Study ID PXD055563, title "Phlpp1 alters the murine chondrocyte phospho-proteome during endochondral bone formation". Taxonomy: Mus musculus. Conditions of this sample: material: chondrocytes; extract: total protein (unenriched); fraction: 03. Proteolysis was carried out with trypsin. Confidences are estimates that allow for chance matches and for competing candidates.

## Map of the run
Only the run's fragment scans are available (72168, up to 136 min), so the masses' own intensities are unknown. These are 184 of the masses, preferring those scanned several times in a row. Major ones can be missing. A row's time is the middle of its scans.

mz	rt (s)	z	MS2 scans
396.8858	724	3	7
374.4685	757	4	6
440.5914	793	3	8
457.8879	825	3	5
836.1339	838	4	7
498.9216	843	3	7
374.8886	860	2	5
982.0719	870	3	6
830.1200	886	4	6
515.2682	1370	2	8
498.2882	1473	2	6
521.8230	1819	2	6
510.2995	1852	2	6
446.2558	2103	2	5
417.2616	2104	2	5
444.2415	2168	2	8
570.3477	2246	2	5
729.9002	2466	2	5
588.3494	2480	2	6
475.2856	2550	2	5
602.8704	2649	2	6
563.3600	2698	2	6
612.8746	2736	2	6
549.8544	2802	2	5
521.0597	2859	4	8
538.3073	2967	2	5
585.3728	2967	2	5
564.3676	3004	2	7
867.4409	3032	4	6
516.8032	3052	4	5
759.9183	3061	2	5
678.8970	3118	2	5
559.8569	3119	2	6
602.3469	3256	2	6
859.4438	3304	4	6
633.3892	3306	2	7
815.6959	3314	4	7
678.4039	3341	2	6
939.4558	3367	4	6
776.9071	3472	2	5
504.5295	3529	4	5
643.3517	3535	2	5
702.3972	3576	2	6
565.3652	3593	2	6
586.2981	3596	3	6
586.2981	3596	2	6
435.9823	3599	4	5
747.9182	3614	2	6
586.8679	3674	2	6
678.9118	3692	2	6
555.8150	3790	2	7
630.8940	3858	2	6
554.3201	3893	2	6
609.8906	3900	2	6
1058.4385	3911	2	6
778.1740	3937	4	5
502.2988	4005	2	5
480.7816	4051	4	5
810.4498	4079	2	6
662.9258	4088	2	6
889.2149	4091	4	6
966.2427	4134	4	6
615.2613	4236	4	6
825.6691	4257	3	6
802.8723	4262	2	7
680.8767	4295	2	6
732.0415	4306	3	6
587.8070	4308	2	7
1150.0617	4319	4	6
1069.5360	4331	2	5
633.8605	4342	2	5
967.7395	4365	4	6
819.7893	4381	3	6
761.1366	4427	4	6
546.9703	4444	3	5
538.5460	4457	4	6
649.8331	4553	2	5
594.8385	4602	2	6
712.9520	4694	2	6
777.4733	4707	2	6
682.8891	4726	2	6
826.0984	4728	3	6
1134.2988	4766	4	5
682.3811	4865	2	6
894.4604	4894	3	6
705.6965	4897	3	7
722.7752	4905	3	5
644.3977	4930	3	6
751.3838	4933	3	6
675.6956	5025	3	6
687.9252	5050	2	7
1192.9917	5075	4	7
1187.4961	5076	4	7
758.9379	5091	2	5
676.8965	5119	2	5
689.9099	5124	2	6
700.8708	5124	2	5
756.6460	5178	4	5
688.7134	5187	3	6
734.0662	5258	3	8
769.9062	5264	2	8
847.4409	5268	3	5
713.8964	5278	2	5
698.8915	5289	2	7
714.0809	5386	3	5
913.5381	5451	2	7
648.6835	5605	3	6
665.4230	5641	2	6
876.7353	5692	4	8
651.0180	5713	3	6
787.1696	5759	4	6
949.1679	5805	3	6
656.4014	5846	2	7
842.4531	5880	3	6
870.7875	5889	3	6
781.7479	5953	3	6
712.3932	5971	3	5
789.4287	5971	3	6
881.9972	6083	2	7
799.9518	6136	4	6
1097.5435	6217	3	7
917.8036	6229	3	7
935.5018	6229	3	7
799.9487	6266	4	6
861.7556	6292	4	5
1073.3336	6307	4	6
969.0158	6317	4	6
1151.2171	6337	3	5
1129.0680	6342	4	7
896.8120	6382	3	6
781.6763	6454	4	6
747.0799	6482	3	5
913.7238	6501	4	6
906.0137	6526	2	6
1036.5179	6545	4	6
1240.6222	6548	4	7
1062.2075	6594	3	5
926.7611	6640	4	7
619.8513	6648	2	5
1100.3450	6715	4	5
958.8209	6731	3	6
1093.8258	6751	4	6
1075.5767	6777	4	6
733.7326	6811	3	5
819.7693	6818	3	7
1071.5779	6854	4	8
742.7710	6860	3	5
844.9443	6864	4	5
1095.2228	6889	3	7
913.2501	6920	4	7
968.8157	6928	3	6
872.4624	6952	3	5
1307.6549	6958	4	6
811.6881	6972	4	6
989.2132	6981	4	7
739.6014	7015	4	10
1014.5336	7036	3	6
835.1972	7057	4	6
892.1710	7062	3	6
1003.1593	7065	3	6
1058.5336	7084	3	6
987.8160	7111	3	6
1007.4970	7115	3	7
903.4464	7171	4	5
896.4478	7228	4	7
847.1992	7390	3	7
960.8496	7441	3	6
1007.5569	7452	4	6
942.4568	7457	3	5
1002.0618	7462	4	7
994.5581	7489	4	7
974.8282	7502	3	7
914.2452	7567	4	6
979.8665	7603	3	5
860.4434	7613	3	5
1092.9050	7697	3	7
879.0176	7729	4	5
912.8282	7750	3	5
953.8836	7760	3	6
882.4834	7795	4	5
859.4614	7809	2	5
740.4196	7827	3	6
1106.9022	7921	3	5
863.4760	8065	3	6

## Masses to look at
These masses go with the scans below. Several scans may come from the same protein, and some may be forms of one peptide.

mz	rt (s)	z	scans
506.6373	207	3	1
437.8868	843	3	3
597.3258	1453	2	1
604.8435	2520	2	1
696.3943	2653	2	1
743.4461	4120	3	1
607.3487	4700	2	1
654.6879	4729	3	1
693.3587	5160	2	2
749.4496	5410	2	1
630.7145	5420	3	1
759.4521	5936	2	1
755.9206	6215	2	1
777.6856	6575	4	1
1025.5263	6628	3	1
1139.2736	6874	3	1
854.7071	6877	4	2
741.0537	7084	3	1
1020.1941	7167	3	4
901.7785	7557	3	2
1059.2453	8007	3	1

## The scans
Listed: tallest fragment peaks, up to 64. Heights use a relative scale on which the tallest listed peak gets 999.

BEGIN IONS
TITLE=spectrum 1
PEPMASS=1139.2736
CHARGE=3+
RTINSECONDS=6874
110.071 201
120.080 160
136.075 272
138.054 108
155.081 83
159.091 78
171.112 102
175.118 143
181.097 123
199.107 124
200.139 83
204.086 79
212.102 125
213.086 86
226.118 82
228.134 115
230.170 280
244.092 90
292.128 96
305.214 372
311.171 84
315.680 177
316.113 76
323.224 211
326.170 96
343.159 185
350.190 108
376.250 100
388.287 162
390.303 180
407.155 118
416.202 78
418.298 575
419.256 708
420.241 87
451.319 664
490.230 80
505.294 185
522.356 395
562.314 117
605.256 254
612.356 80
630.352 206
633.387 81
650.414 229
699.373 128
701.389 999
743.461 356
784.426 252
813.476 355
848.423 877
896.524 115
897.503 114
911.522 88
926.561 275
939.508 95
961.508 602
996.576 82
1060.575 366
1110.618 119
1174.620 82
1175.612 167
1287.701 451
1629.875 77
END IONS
Peptide candidates:
1. (+304.21)-NPNAM(+15.99)LVNLEEGLAPTYQDVLYQAK(+304.21) [0.99]
Fragment annotation: 136.075 immonium Y, 171.112 GL internal, 181.097 PT-H2O internal, 199.107 PT internal, 200.139 NL-CO internal, 212.102 PN internal, 228.134 NL internal, 244.092 QD internal, 292.128 YQ internal, 305.214 whole tag, 316.113 EEG internal, 343.159 QDV internal, 407.155 YQD internal, 419.256 b1, 451.319 y1, 490.230 PTYQ internal, 522.356 y2, 562.314 y7-NH3++, 605.256 PTYQD internal, 630.352 b3, 633.387 y3-NH3, 650.414 y3, 701.389 b4, 784.426 b5-CH4SO, 813.476 y4, 848.423 b5, 897.503 b6-CH4SO, 926.561 y5, 961.508 b6, 996.576 b7-CH4SO, 1060.575 b7, 1110.618 b8-CH4SO, 1174.620 b8, 1287.701 b9, 1629.875 y11

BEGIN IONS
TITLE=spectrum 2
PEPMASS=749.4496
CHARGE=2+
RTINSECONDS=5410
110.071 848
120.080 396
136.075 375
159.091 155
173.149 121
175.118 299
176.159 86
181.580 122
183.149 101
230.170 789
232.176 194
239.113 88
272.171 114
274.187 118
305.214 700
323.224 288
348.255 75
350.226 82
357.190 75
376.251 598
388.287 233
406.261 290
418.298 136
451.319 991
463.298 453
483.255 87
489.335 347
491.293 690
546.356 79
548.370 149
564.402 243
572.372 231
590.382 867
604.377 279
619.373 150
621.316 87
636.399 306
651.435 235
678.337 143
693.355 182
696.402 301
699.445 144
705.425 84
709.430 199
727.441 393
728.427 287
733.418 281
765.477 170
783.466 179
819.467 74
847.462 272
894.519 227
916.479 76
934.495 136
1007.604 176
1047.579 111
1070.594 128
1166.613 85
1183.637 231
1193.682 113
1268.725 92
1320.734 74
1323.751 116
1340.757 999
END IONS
Peptide candidates:
1. (+304.21)-WLENSLK(+304.21) [0.99]
Fragment annotation: 159.091 immonium W, 305.214 whole tag, 451.319 y1, 463.298 a1, 491.293 b1, 564.402 y2, 604.377 b2, 651.435 y3, 705.425 a3, 733.418 b3, 765.477 y4, 819.467 a4, 847.462 b4, 894.519 y5, 916.479 b5-H2O, 934.495 b5, 1007.604 y6, 1047.579 b6

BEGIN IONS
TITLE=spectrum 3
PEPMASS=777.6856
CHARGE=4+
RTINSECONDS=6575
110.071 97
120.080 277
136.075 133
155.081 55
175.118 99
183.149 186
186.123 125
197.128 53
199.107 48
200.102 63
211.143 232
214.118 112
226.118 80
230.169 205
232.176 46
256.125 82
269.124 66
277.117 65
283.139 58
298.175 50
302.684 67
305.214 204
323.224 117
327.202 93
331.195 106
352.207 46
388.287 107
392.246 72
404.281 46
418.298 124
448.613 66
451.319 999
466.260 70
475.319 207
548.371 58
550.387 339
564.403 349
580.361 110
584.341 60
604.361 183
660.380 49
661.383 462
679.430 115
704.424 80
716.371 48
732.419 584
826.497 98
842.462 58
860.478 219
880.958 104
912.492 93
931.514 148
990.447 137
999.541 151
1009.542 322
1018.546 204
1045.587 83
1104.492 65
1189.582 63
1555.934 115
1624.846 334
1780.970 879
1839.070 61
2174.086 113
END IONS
Peptide candidates:
1. (+304.21)-GIEGAQASPLVPGAGEIINTDNIIK(+304.21) + a sodium ion in place of a proton (+21.982 Da) (site open) [0.40]
2. other [0.60]
Fragment annotation: 155.081 PG internal, 183.149 PL-CO internal, 197.128 VP internal, 200.102 AQ internal, 211.143 PL internal, 226.118 PGA internal, 283.139 PGAG internal, 298.175 SPL internal, 305.214 whole tag, 451.319 y1, 475.319 b2, 564.403 y2, 604.361 b3, 661.383 b4, 704.424 a5, 732.419 b5, 842.462 y13++, 860.478 b6, 931.514 b7, 1018.546 b8, 1045.587 y17++, 1780.970 y14

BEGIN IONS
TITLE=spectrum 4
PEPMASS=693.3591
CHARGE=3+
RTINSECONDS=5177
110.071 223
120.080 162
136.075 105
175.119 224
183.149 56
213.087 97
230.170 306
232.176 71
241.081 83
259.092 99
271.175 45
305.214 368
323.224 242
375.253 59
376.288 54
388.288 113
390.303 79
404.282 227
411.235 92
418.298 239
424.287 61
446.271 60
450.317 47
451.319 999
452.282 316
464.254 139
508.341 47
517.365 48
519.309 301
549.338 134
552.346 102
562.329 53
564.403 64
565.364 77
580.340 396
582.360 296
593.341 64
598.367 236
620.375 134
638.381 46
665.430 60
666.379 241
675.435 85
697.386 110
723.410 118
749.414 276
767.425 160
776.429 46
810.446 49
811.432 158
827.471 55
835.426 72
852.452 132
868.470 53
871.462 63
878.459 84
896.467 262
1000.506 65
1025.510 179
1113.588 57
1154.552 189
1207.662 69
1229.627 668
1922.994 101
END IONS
Peptide candidates:
1. (+304.21)-VDFTEEEINN(+0.98)MK(+304.21) [0.98]
Fragment annotation: 120.080 immonium F, 305.214 whole tag, 376.288 a1, 404.282 b1, 451.319 y1, 519.309 b2, 582.360 y2, 638.381 a3, 666.379 b3, 697.386 y3, 749.414 b4-H2O, 767.425 b4, 811.432 y4, 868.470 a5, 878.459 b5-H2O, 896.467 b5, 1025.510 b6, 1154.552 b7

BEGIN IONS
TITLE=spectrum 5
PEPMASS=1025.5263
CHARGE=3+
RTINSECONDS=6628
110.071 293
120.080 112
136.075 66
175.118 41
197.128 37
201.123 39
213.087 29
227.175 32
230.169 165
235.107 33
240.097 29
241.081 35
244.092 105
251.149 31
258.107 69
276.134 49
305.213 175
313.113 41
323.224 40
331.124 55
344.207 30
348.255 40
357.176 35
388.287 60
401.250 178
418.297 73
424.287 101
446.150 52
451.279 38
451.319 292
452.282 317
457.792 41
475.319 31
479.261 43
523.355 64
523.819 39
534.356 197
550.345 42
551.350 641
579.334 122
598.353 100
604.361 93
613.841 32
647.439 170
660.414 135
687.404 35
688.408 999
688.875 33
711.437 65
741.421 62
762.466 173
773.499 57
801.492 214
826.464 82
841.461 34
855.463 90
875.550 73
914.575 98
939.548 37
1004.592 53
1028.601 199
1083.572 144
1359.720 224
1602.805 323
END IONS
Peptide candidates:
1. (+304.21)-FVHLLDQSDQDFQEELDLM(+15.99)K(+304.21) [0.99]
Fragment annotation: 110.071 immonium H, 120.080 immonium F, 227.175 LL internal, 240.097 QE-H2O internal, 244.092 DQ internal, 251.149 HL internal, 258.107 QE internal, 276.134 FQ internal, 305.213 whole tag, 313.113 DQS-H2O internal, 331.124 DQS internal, 357.176 LDQ internal, 401.250 b4++, 424.287 a1, 446.150 DQSD internal, 451.319 y1, 452.282 b1, 457.792 b5++, 479.261 HLLD internal, 523.355 a2, 534.356 y2-CH4SO, 551.350 b2, 579.334 b7++, 598.353 y2, 613.841 b8-H2O++, 647.439 y3-CH4SO, 660.414 a3, 688.408 b3, 711.437 y3, 762.466 y4-CH4SO, 773.499 a4, 801.492 b4, 826.464 y4, 875.550 y5-CH4SO, 914.575 b5, 939.548 y5, 1004.592 y6-CH4SO, 1359.720 b9, 1602.805 b11

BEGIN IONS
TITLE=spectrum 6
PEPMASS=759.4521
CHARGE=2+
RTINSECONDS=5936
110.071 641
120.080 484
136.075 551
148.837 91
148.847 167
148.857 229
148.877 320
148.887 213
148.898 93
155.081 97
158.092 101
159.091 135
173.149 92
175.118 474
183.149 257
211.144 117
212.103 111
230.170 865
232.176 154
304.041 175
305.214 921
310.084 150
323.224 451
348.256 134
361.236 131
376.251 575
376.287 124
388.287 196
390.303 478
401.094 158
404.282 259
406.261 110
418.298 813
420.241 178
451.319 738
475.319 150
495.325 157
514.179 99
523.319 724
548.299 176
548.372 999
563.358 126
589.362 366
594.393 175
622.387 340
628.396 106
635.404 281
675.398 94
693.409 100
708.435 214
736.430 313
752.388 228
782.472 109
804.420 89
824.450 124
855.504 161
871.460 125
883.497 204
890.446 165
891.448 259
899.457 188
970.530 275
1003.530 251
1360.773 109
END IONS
Peptide candidates:
1. (+304.21)-LGNFFSPK(+304.21) [0.99]
Fragment annotation: 120.080 immonium F, 305.214 whole tag, 390.303 a1, 418.298 b1, 451.319 y1, 475.319 b2, 548.372 y2, 589.362 b3, 635.404 y3, 708.435 a4, 736.430 b4, 782.472 y4, 855.504 a5, 883.497 b5, 970.530 b6

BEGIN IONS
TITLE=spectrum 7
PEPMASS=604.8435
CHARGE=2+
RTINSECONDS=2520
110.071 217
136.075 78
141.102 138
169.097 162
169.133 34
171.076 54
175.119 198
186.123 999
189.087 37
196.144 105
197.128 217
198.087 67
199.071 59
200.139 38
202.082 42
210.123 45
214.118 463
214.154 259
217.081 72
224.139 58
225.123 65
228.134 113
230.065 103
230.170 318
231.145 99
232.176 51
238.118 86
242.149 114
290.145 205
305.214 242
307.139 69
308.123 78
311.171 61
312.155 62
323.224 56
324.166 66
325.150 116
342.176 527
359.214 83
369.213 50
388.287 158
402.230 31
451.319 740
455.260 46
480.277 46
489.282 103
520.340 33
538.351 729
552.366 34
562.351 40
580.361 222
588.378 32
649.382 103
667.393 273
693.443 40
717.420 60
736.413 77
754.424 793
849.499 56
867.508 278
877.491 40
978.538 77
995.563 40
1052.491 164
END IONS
Peptide candidates:
1. NVQLSESK(+304.21) [0.99]
Fragment annotation: 186.123 a2, 189.087 SE-CO internal, 199.071 SE-H2O internal, 200.139 VQ-CO internal, 214.118 b2, 214.154 QL-CO internal, 217.081 SE internal, 228.134 VQ internal, 242.149 QL internal, 305.214 whole tag, 324.166 b3-H2O, 325.150 b3-NH3, 342.176 b3, 451.319 y1, 455.260 b4, 489.282 y6-H2O++, 520.340 y2-H2O, 538.351 y2, 649.382 y3-H2O, 667.393 y3, 736.413 y4-H2O, 754.424 y4, 849.499 y5-H2O, 867.508 y5, 978.538 y6-NH3, 995.563 y6

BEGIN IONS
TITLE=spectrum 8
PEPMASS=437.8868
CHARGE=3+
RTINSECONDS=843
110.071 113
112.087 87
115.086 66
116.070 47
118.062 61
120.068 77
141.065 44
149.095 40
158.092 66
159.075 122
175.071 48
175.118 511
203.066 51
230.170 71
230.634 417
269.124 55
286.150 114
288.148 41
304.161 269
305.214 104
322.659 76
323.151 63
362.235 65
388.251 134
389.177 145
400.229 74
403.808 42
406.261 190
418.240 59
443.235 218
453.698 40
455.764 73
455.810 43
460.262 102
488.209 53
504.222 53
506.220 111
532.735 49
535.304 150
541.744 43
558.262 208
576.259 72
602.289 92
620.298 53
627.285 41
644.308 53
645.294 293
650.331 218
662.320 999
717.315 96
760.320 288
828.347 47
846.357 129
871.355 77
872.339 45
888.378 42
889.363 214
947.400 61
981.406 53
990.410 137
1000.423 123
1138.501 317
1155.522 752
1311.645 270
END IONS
Peptide candidates:
1. (+304.21)-TEN(+0.98)SDRER [0.99]
Fragment annotation: 112.087 immonium R-NH3, 158.092 y1-NH3, 175.071 N(+0.98)S-CO internal, 175.118 y1, 203.066 N(+0.98)S internal, 230.634 y3++, 286.150 y2-H2O, 288.148 y4++, 304.161 y2, 305.214 whole tag, 322.659 y5-H2O++, 323.151 y5-NH3++, 389.177 y6++, 406.261 b1, 443.235 y3-NH3, 453.698 y7++, 460.262 y3, 488.209 SDRE internal, 535.304 b2, 558.262 y4-NH3, 644.308 y5-H2O, 645.294 y5-NH3, 650.331 b3, 662.320 y5, 760.320 y6-NH3, 888.378 y7-H2O, 889.363 y7-NH3, 1311.645 precursor

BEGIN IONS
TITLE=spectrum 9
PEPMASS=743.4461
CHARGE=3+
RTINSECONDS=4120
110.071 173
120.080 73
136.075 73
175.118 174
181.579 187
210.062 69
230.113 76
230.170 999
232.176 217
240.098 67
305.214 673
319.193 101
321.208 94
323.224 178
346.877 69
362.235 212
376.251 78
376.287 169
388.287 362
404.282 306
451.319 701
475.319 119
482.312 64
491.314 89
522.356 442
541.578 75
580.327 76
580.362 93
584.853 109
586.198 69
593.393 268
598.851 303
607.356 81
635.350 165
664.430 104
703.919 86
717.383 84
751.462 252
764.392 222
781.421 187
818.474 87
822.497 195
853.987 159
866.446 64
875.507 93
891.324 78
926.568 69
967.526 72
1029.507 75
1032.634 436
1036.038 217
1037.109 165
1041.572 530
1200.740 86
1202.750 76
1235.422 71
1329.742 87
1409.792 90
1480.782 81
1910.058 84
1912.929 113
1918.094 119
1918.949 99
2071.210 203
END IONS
Peptide candidates:
1. (+304.21)-GLC(+57.02)EK(+304.21)PLASAAAK(+304.21) [0.99]
Fragment annotation: 230.113 ASA internal, 305.214 whole tag, 362.235 b1, 451.319 y1, 475.319 b2, 522.356 y2, 593.393 y3, 598.851 b5++, 607.356 a3, 635.350 b3, 664.430 y4, 703.919 b7++, 751.462 y5, 764.392 b4, 818.474 b10++, 822.497 y6, 853.987 b11++, 1032.634 y8

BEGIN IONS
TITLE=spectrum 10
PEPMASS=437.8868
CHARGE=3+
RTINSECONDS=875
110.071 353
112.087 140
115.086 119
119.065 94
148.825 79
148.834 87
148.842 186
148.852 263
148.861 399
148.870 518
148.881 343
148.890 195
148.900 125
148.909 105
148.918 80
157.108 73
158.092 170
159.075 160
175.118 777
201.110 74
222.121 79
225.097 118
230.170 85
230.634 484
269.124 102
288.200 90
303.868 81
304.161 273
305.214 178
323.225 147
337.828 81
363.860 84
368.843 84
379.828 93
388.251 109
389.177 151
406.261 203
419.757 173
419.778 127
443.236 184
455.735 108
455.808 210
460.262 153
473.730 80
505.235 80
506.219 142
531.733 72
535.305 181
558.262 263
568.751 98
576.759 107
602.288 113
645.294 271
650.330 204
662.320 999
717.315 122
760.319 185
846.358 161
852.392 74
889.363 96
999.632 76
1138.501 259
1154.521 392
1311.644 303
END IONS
The same precursor as scan 8. Recurring here: scan 8's b2, b3, y1, y2, y3, y3++, y5 and y6++.
Peptide candidates:
1. (+304.21)-TEN(+0.98)SDRER [0.99]
Fragment annotation: 112.087 immonium R-NH3, 157.108 y1-H2O, 158.092 y1-NH3, 175.118 y1, 222.121 y3-NH3++, 230.634 y3++, 304.161 y2, 305.214 whole tag, 389.177 y6++, 406.261 b1, 443.236 y3-NH3, 460.262 y3, 535.305 b2, 558.262 y4-NH3, 645.294 y5-NH3, 650.330 b3, 662.320 y5, 760.319 y6-NH3, 852.392 b5, 889.363 y7-NH3, 1311.644 precursor

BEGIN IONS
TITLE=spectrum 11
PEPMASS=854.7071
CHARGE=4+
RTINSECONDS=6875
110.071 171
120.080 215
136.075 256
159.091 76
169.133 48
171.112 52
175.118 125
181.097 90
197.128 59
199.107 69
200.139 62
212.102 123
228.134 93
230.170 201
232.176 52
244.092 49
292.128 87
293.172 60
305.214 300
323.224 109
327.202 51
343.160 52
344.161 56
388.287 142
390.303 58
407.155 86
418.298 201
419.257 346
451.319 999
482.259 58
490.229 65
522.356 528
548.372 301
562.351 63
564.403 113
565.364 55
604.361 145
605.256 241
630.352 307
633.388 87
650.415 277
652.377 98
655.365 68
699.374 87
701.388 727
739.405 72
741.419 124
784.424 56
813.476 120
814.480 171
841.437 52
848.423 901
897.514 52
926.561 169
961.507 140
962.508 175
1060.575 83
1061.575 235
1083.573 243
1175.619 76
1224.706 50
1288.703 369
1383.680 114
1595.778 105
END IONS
The same neutral mass as scan 1, at another charge and at about the same time. Shared peaks include that scan's b5, b6, b7, y1, y2, y3, y4 and y5.
Peptide candidates:
1. (+304.21)-NPNAM(+15.99)LVNLEEGLAPTYQDVLYQAK(+304.21) [0.90]
Fragment annotation: 136.075 immonium Y, 171.112 GL internal, 181.097 PT-H2O internal, 199.107 PT internal, 200.139 NL-CO internal, 212.102 PN internal, 228.134 NL internal, 244.092 QD internal, 292.128 YQ internal, 305.214 whole tag, 327.202 LVN internal, 343.160 QDV internal, 407.155 YQD internal, 419.257 b1, 451.319 y1, 490.229 PTYQ internal, 522.356 y2, 605.256 PTYQD internal, 630.352 b3, 633.388 y3-NH3, 650.415 y3, 701.388 b4, 784.424 b5-CH4SO, 813.476 y4, 848.423 b5, 897.514 b6-CH4SO, 926.561 y5, 961.507 b6, 1060.575 b7

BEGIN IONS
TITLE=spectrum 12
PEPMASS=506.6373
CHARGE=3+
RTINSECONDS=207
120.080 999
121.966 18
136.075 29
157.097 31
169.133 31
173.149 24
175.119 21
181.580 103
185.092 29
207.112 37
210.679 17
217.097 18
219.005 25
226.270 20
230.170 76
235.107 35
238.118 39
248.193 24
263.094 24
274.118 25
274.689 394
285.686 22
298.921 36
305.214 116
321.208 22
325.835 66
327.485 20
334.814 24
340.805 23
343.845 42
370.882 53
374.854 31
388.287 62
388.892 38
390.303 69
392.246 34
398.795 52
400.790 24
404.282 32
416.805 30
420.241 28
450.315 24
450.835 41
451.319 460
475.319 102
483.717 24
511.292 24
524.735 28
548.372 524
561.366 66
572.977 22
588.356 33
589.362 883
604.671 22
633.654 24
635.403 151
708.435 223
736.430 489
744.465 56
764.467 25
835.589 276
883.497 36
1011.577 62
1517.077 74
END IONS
The same neutral mass as scan 6, in a different charge state, but 95 min earlier. The peaks in common include that scan's b2, b3, b4, b5, y1, y2 and y3.
Peptide candidates:
1. (+304.21)-LGNFFSPK(+304.21) [0.99]
Fragment annotation: 120.080 immonium F, 157.097 SP-CO internal, 185.092 SP internal, 207.112 FS-CO internal, 217.097 FS-H2O internal, 235.107 FS internal, 274.689 y2++, 305.214 whole tag, 390.303 a1, 451.319 y1, 475.319 b2, 548.372 y2, 561.366 a3, 589.362 b3, 635.403 y3, 708.435 a4, 736.430 b4, 764.467 y4-H2O, 883.497 b5

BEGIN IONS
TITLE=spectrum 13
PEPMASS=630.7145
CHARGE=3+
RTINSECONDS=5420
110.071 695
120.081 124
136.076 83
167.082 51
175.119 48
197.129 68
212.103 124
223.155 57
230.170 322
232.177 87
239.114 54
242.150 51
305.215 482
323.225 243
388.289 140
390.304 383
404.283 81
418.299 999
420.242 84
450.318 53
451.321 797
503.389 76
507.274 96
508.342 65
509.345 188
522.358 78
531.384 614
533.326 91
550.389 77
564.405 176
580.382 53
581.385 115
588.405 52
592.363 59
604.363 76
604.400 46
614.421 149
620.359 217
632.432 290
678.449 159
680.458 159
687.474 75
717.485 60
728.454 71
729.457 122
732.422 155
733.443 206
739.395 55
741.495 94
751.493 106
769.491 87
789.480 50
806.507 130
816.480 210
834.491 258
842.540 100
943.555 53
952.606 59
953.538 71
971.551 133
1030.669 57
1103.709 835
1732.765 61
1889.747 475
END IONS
Peptide candidates:
1. (+304.21)-DSLLTHIQNLK(+304.21) [0.99]
Fragment annotation: 110.071 immonium H, 305.215 whole tag, 420.242 b1, 451.321 y1, 507.274 b2, 564.405 y2, 592.363 a3, 620.359 b3, 678.449 y3, 733.443 b4, 789.480 y4-NH3, 806.507 y4, 816.480 b5-H2O, 834.491 b5, 943.555 a6, 953.538 b6-H2O, 971.551 b6

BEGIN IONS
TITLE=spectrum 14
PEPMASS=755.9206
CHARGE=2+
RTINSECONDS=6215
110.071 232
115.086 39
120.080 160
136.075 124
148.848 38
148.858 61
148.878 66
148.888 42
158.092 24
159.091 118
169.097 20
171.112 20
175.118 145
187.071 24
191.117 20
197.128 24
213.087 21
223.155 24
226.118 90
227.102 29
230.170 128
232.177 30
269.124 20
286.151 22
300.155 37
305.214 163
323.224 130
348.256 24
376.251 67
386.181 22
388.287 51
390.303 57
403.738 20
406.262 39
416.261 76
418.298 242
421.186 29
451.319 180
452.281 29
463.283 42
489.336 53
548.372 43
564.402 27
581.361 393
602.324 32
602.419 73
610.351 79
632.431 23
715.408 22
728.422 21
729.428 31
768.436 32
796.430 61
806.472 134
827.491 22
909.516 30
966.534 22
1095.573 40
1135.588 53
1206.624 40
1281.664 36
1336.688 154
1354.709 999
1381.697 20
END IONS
Peptide candidates:
1. (+304.21)-ASFWLGELQR [0.99]
Fragment annotation: 120.080 immonium F, 158.092 y1-NH3, 159.091 immonium W, 175.118 y1, 286.151 y2-NH3, 305.214 whole tag, 348.256 a1, 376.251 b1, 416.261 y3, 463.283 b2, 602.324 y5, 610.351 b3, 715.408 y6, 768.436 a4, 796.430 b4, 909.516 b5, 966.534 b6, 1095.573 b7, 1135.588 y9

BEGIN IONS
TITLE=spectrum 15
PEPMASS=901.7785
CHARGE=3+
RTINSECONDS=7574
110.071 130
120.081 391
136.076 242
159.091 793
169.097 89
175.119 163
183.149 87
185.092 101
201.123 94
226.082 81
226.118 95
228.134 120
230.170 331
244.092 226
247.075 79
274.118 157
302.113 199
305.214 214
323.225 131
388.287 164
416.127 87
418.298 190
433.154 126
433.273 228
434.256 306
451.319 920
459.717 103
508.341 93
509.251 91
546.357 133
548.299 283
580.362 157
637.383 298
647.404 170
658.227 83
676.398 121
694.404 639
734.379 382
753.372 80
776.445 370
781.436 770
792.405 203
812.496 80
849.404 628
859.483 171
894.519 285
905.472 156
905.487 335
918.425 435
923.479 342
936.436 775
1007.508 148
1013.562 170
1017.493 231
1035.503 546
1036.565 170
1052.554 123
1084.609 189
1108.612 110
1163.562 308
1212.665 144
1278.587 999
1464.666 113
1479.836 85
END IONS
Peptide candidates:
1. (+304.21)-EGGWDSVQDWMDVLSGGEK(+304.21) [0.99]
Fragment annotation: 159.091 immonium W, 201.123 LS internal, 228.134 VQ internal, 244.092 QD internal, 247.075 MD internal, 274.118 WD-CO internal, 302.113 WD internal, 305.214 whole tag, 433.154 DWM internal, 434.256 b1, 451.319 y1, 548.299 b3, 580.362 y2, 637.383 y3, 676.398 y4-H2O, 694.404 y4, 734.379 b4, 781.436 y5, 849.404 b5, 894.519 y6, 918.425 b6-H2O, 936.436 b6, 1007.508 a7, 1017.493 b7-H2O, 1035.503 b7, 1108.612 y8, 1163.562 b8, 1278.587 b9, 1464.666 b10

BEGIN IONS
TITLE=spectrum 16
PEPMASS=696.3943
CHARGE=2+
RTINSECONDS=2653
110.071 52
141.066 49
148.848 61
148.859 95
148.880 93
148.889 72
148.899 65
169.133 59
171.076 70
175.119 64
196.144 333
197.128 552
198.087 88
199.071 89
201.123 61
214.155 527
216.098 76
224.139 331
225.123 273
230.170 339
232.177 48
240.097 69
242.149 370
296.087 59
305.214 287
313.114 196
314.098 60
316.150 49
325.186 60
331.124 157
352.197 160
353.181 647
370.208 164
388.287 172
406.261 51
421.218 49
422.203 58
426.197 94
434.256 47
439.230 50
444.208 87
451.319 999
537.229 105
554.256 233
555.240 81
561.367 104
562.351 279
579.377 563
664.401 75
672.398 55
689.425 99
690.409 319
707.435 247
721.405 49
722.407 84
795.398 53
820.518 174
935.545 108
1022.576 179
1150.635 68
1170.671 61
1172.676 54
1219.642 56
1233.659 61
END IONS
Peptide candidates:
1. QLQSDLQQK(+304.21) [0.99]
Fragment annotation: 198.087 QS-H2O internal, 214.155 a2, 216.098 QS internal, 224.139 b2-H2O, 225.123 b2-NH3, 242.149 b2, 305.214 whole tag, 313.114 QSD-H2O internal, 316.150 SDL internal, 331.124 QSD internal, 352.197 b3-H2O, 353.181 b3-NH3, 370.208 b3, 439.230 b4-H2O, 444.208 LQSD internal, 451.319 y1, 554.256 b5-H2O, 555.240 b5-NH3, 561.367 y2-H2O, 562.351 y2-NH3, 579.377 y2, 689.425 y3-H2O, 690.409 y3-NH3, 707.435 y3, 795.398 b7-H2O, 820.518 y4, 935.545 y5, 1022.576 y6, 1150.635 y7

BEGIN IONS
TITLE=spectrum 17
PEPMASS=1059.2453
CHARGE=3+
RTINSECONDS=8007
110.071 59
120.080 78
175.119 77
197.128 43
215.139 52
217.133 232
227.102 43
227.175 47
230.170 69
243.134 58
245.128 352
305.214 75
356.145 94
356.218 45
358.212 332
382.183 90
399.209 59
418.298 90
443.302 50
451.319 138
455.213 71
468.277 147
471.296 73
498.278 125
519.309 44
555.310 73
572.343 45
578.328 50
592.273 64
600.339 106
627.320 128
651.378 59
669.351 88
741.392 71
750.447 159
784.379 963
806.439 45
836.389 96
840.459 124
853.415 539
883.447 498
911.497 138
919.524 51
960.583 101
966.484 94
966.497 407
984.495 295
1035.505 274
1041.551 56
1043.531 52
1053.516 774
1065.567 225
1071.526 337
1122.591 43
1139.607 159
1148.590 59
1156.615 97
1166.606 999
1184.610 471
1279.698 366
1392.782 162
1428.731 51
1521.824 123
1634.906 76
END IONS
Peptide candidates:
1. (+304.21)-YSNDVTSLPFLLEILTVLPEEVHSR [0.99]
Fragment annotation: 110.071 immonium H, 120.080 immonium F, 175.119 y1, 197.128 LT-H2O internal, 215.139 LT internal, 217.133 PF-CO internal, 227.102 PE internal, 227.175 LL internal, 243.134 LE internal, 245.128 PF internal, 305.214 whole tag, 356.145 PEE internal, 356.218 LLE internal, 358.212 LPF internal, 382.183 y3-NH3, 399.209 y3, 455.213 PEEV internal, 468.277 b1, 471.296 LPFL internal, 498.278 y4, 555.310 b2, 592.273 PEEVH internal, 600.339 PFLLE internal, 627.320 y5, 669.351 b3, 784.379 b4, 836.389 y7-NH3, 853.415 y7, 883.447 b5, 966.484 b6-H2O, 966.497 y8, 984.495 b6, 1043.531 a7, 1053.516 b7-H2O, 1065.567 y9, 1071.526 b7, 1156.615 a8, 1166.606 y10, 1184.610 b8, 1279.698 y11, 1392.782 y12, 1428.731 b10, 1521.824 y13, 1634.906 y14

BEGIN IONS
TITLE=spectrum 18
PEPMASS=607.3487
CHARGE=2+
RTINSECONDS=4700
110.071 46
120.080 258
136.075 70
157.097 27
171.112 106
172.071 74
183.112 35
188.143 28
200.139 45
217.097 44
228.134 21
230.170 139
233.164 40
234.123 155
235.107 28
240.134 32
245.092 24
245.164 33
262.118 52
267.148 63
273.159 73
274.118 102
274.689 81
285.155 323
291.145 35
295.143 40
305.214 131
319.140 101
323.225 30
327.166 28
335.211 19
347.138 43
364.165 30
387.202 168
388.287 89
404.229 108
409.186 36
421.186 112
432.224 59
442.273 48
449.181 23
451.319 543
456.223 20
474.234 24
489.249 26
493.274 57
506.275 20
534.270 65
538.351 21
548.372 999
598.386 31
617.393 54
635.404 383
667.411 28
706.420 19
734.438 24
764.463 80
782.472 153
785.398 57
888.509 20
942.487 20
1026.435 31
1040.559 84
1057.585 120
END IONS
Against scan 6, the neutral mass is about 304.21 Da lighter. Recurring here: that scan's y1, y2, y3 and y4. Moved by the same mass: scan 6's b2 to 171.112, b3 to 285.155, b4 to 432.224.
Peptide candidates:
1. LGNFFSPK(+304.21) [0.99]
Fragment annotation: 120.080 immonium F, 171.112 b2, 172.071 GN internal, 217.097 FS-H2O internal, 234.123 NF-CO internal, 235.107 FS internal, 262.118 NF internal, 267.148 FF-CO internal, 285.155 b3, 295.143 FF internal, 305.214 whole tag, 319.140 GNF internal, 404.229 a4, 409.186 NFF internal, 432.224 b4, 451.319 y1, 548.372 y2, 617.393 y3-H2O, 635.404 y3, 764.463 y4-H2O, 782.472 y4

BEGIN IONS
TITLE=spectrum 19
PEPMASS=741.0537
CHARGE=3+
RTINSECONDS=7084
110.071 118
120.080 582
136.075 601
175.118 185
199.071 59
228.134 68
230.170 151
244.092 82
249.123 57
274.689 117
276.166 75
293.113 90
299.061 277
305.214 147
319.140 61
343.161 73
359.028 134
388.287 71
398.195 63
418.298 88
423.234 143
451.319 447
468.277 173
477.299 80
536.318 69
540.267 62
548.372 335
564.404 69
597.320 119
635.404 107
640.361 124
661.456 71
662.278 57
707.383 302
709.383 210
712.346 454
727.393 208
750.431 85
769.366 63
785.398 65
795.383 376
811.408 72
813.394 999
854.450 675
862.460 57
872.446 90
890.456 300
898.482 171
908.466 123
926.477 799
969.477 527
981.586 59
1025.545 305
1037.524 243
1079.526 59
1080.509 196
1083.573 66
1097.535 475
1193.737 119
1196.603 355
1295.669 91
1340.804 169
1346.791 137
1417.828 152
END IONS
Peptide candidates:
1. (+304.21)-YEDTLVVQDFGNIFTR [0.99]
Fragment annotation: 120.080 immonium F, 136.075 immonium Y, 175.118 y1, 228.134 VQ internal, 244.092 QD internal, 249.123 FT internal, 276.166 y2, 305.214 whole tag, 319.140 FGN internal, 343.161 VQD internal, 423.234 y3, 468.277 b1, 536.318 y4, 540.267 y9-H2O++, 597.320 b2, 707.383 y6, 712.346 b3, 785.398 a4, 795.383 b4-H2O, 813.394 b4, 854.450 y7, 898.482 a5, 908.466 b5-H2O, 926.477 b5, 969.477 y8, 1025.545 b6, 1079.526 y9-H2O, 1080.509 y9-NH3, 1097.535 y9, 1196.603 y10, 1295.669 y11

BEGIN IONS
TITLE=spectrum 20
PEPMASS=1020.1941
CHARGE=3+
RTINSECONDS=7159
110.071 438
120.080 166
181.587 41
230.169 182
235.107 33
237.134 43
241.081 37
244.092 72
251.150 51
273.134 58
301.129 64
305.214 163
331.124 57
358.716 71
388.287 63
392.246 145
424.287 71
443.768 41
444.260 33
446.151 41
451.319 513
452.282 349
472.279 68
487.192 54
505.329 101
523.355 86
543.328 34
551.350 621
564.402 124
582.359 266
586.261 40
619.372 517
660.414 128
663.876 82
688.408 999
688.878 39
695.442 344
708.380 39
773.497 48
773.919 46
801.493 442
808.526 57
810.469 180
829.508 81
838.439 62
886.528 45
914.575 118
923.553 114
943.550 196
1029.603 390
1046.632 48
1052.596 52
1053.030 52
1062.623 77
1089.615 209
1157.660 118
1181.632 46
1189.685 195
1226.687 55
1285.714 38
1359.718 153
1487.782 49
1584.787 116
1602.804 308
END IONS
Compared with scan 5, the neutral mass is about 16.00 Da lighter. The peaks in common include that scan's b1, b2, b3, b4, b5, b9, b11 and y1. Moved by the same mass: that scan's y2 to 582.359, y3 to 695.442, y4 to 810.469, y5 to 923.553.
Peptide candidates:
1. (+304.21)-FVHLLDQSDQDFQEELDLMK(+304.21) [0.99]
Fragment annotation: 110.071 immonium H, 120.080 immonium F, 237.134 VH internal, 244.092 DQ internal, 251.150 HL internal, 305.214 whole tag, 331.124 DQS internal, 392.246 b4-H2O++, 424.287 a1, 446.151 DQSD internal, 451.319 y1, 452.282 b1, 523.355 a2, 551.350 b2, 582.359 y2, 660.414 a3, 688.408 b3, 695.442 y3, 773.497 a4, 801.493 b4, 810.469 y4, 914.575 b5, 923.553 y5, 1029.603 b6, 1052.596 y6, 1157.660 b7, 1181.632 y7, 1226.687 b8-H2O, 1359.718 b9, 1487.782 b10, 1584.787 b11-H2O, 1602.804 b11
Likely co-fragmented peptide: (+304.21)-SINPLGGFVHYGEVTNDFIMLK(+304.21)/3 at m/z 1020.56, with 505.329 b2, 564.402 y2, 619.372 b3, 808.526 y4, 829.508 b5, 886.528 b6, 943.550 b7, 1189.685 b9, 1285.714 y8

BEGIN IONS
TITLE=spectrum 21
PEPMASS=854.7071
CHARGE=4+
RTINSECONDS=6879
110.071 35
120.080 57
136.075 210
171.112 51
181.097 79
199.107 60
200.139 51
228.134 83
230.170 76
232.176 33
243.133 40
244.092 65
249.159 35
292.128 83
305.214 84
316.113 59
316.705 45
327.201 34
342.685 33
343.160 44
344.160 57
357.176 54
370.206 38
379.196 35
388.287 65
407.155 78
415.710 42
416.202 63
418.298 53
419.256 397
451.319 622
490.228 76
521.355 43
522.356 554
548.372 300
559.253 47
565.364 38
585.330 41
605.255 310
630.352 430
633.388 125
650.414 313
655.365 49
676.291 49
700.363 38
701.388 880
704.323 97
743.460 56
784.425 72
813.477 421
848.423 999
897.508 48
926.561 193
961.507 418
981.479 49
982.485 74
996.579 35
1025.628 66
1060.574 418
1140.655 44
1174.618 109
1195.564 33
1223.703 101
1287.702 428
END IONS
The same precursor as scan 11 and at about the same time. The peaks in common include scan 11's b5, b6, b7, y1, y2, y3, y4 and y5.
Peptide candidates:
1. (+304.21)-NPNAM(+15.99)LVNLEEGLAPTYQDVLYQAK(+304.21) [0.99]
Fragment annotation: 136.075 immonium Y, 171.112 GL internal, 181.097 PT-H2O internal, 199.107 PT internal, 200.139 NL-CO internal, 228.134 NL internal, 243.133 LE internal, 244.092 QD internal, 292.128 YQ internal, 305.214 whole tag, 316.113 EEG internal, 327.201 LVN internal, 343.160 QDV internal, 357.176 NLE internal, 407.155 YQD internal, 419.256 b1, 451.319 y1, 490.228 PTYQ internal, 522.356 y2, 605.255 PTYQD internal, 630.352 b3, 633.388 y3-NH3, 650.414 y3, 701.388 b4, 704.323 PTYQDV internal, 784.425 b5-CH4SO, 813.477 y4, 848.423 b5, 897.508 b6-CH4SO, 926.561 y5, 961.507 b6, 996.579 b7-CH4SO, 1025.628 y6, 1060.574 b7, 1140.655 y7, 1174.618 b8, 1223.703 b9-CH4SO, 1287.702 b9

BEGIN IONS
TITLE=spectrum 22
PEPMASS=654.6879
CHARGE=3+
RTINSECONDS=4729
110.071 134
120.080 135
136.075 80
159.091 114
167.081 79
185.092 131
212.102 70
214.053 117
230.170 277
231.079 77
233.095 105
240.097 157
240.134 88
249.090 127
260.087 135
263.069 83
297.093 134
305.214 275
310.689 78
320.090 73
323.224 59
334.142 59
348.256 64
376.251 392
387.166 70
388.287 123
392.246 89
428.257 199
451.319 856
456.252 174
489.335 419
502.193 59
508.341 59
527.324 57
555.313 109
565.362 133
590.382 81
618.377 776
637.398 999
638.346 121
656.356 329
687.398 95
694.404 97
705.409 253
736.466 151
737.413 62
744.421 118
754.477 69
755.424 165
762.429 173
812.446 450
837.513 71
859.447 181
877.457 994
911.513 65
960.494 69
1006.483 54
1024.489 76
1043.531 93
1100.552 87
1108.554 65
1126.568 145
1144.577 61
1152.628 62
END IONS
Peptide candidates:
1. (+304.21)-ALESGDM(+15.99)TTVWK(+304.21) [0.99]
Fragment annotation: 159.091 immonium W, 231.079 M(+15.99)T-H2O internal, 249.090 M(+15.99)T internal, 260.087 SGD internal, 263.069 DM(+15.99) internal, 305.214 whole tag, 310.689 y2-NH3++, 320.090 GDM(+15.99) internal, 348.256 a1, 376.251 b1, 451.319 y1, 489.335 b2, 590.382 a3, 618.377 b3, 637.398 y2, 687.398 b4-H2O, 705.409 b4, 736.466 y3, 744.421 b5-H2O, 762.429 b5, 837.513 y4, 859.447 b6-H2O, 877.457 b6, 960.494 b7-CH4SO, 1006.483 b7-H2O, 1024.489 b7

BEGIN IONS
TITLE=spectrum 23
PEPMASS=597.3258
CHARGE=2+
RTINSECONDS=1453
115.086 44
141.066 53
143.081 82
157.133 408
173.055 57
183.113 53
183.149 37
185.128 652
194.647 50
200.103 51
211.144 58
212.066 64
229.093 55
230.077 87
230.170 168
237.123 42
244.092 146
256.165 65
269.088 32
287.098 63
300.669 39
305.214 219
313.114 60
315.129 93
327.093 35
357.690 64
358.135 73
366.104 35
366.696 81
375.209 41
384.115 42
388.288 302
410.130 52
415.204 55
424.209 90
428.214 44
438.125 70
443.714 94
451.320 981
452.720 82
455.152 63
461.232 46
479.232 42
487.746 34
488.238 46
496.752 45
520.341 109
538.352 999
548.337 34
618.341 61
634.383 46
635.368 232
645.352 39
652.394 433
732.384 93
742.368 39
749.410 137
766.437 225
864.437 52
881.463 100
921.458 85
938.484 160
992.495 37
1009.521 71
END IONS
Peptide candidates:
1. LAAGDNNSK(+304.21) [0.99]
Fragment annotation: 115.086 AA-CO internal, 143.081 AA internal, 157.133 a2, 173.055 GD internal, 185.128 b2, 200.103 AAG internal, 229.093 NN internal, 230.077 DN internal, 244.092 AGD internal, 256.165 b3, 287.098 GDN internal, 305.214 whole tag, 315.129 AAGD internal, 358.135 AGDN internal, 375.209 y4-NH3++, 428.214 b5, 451.320 y1, 461.232 y6-NH3++, 496.752 y7-NH3++, 520.341 y2-H2O, 538.352 y2, 634.383 y3-H2O, 635.368 y3-NH3, 652.394 y3, 749.410 y4-NH3, 766.437 y4, 864.437 y5-NH3, 881.463 y5, 921.458 y6-NH3, 938.484 y6, 992.495 y7-NH3, 1009.521 y7

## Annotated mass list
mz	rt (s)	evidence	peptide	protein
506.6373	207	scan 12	(+304.21)-LGNFFSPK(+304.21)	Iqgap1
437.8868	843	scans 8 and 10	(+304.21)-TEN(+0.98)SDRER	Iqgap1
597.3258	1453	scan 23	LAAGDNNSK(+304.21)	Iqgap1
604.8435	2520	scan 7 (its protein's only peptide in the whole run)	NVQLSESK(+304.21)	Riok1 (rests on one peptide)
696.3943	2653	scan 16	QLQSDLQQK(+304.21)	Iqgap1
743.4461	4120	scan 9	(+304.21)-GLC(+57.02)EK(+304.21)PLASAAAK(+304.21)	Tnpo3
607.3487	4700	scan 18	LGNFFSPK(+304.21)	Iqgap1
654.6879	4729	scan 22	(+304.21)-ALESGDM(+15.99)TTVWK(+304.21)	Iqgap1
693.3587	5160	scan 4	(+304.21)-VDFTEEEINN(+0.98)MK(+304.21)	Iqgap1
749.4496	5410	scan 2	(+304.21)-WLENSLK(+304.21)	Tnpo3
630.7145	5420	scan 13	(+304.21)-DSLLTHIQNLK(+304.21)	Tnpo3
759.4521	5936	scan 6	(+304.21)-LGNFFSPK(+304.21)	Iqgap1
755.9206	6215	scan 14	(+304.21)-ASFWLGELQR	Tnpo3
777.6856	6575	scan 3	(+304.21)-GIEGAQASPLVPGAGEIINTDNIIK(+304.21) plus a sodium ion in place of a proton (+21.982 Da), site not determined (only a guess)	Abcd3, if the peptide is right
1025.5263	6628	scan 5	(+304.21)-FVHLLDQSDQDFQEELDLM(+15.99)K(+304.21)	Iqgap1
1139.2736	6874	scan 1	(+304.21)-NPNAM(+15.99)LVNLEEGLAPTYQDVLYQAK(+304.21)	Iqgap1
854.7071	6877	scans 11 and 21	(+304.21)-NPNAM(+15.99)LVNLEEGLAPTYQDVLYQAK(+304.21)	Iqgap1
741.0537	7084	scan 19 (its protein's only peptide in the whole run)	(+304.21)-YEDTLVVQDFGNIFTR	Ctsa (rests on one peptide)
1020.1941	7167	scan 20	(+304.21)-FVHLLDQSDQDFQEELDLMK(+304.21)	Iqgap1
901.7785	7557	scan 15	(+304.21)-EGGWDSVQDWMDVLSGGEK(+304.21)	Abcd3
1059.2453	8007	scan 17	(+304.21)-YSNDVTSLPFLLEILTVLPEEVHSR	Tnpo3

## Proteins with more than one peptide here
- Scans 1, 4, 5, 6, 8, 10, 11, 12, 16, 18, 20, 21, 22 and 23: 8 peptides of Ras GTPase-activating-like protein IQGAP1 (Iqgap1, Q9JKF1). These scans cover residues 81-88, 175-186, 242-266, 277-284, 349-357, 466-477, 676-684 and 872-891 of its 1657 residues.
- Scans 2, 9, 13, 14 and 17: 5 peptides of Transportin-3 (Tnpo3, Q6P2B1). These scans cover residues 30-39, 88-98, 133-157, 509-521 and 871-877 of its 923 residues.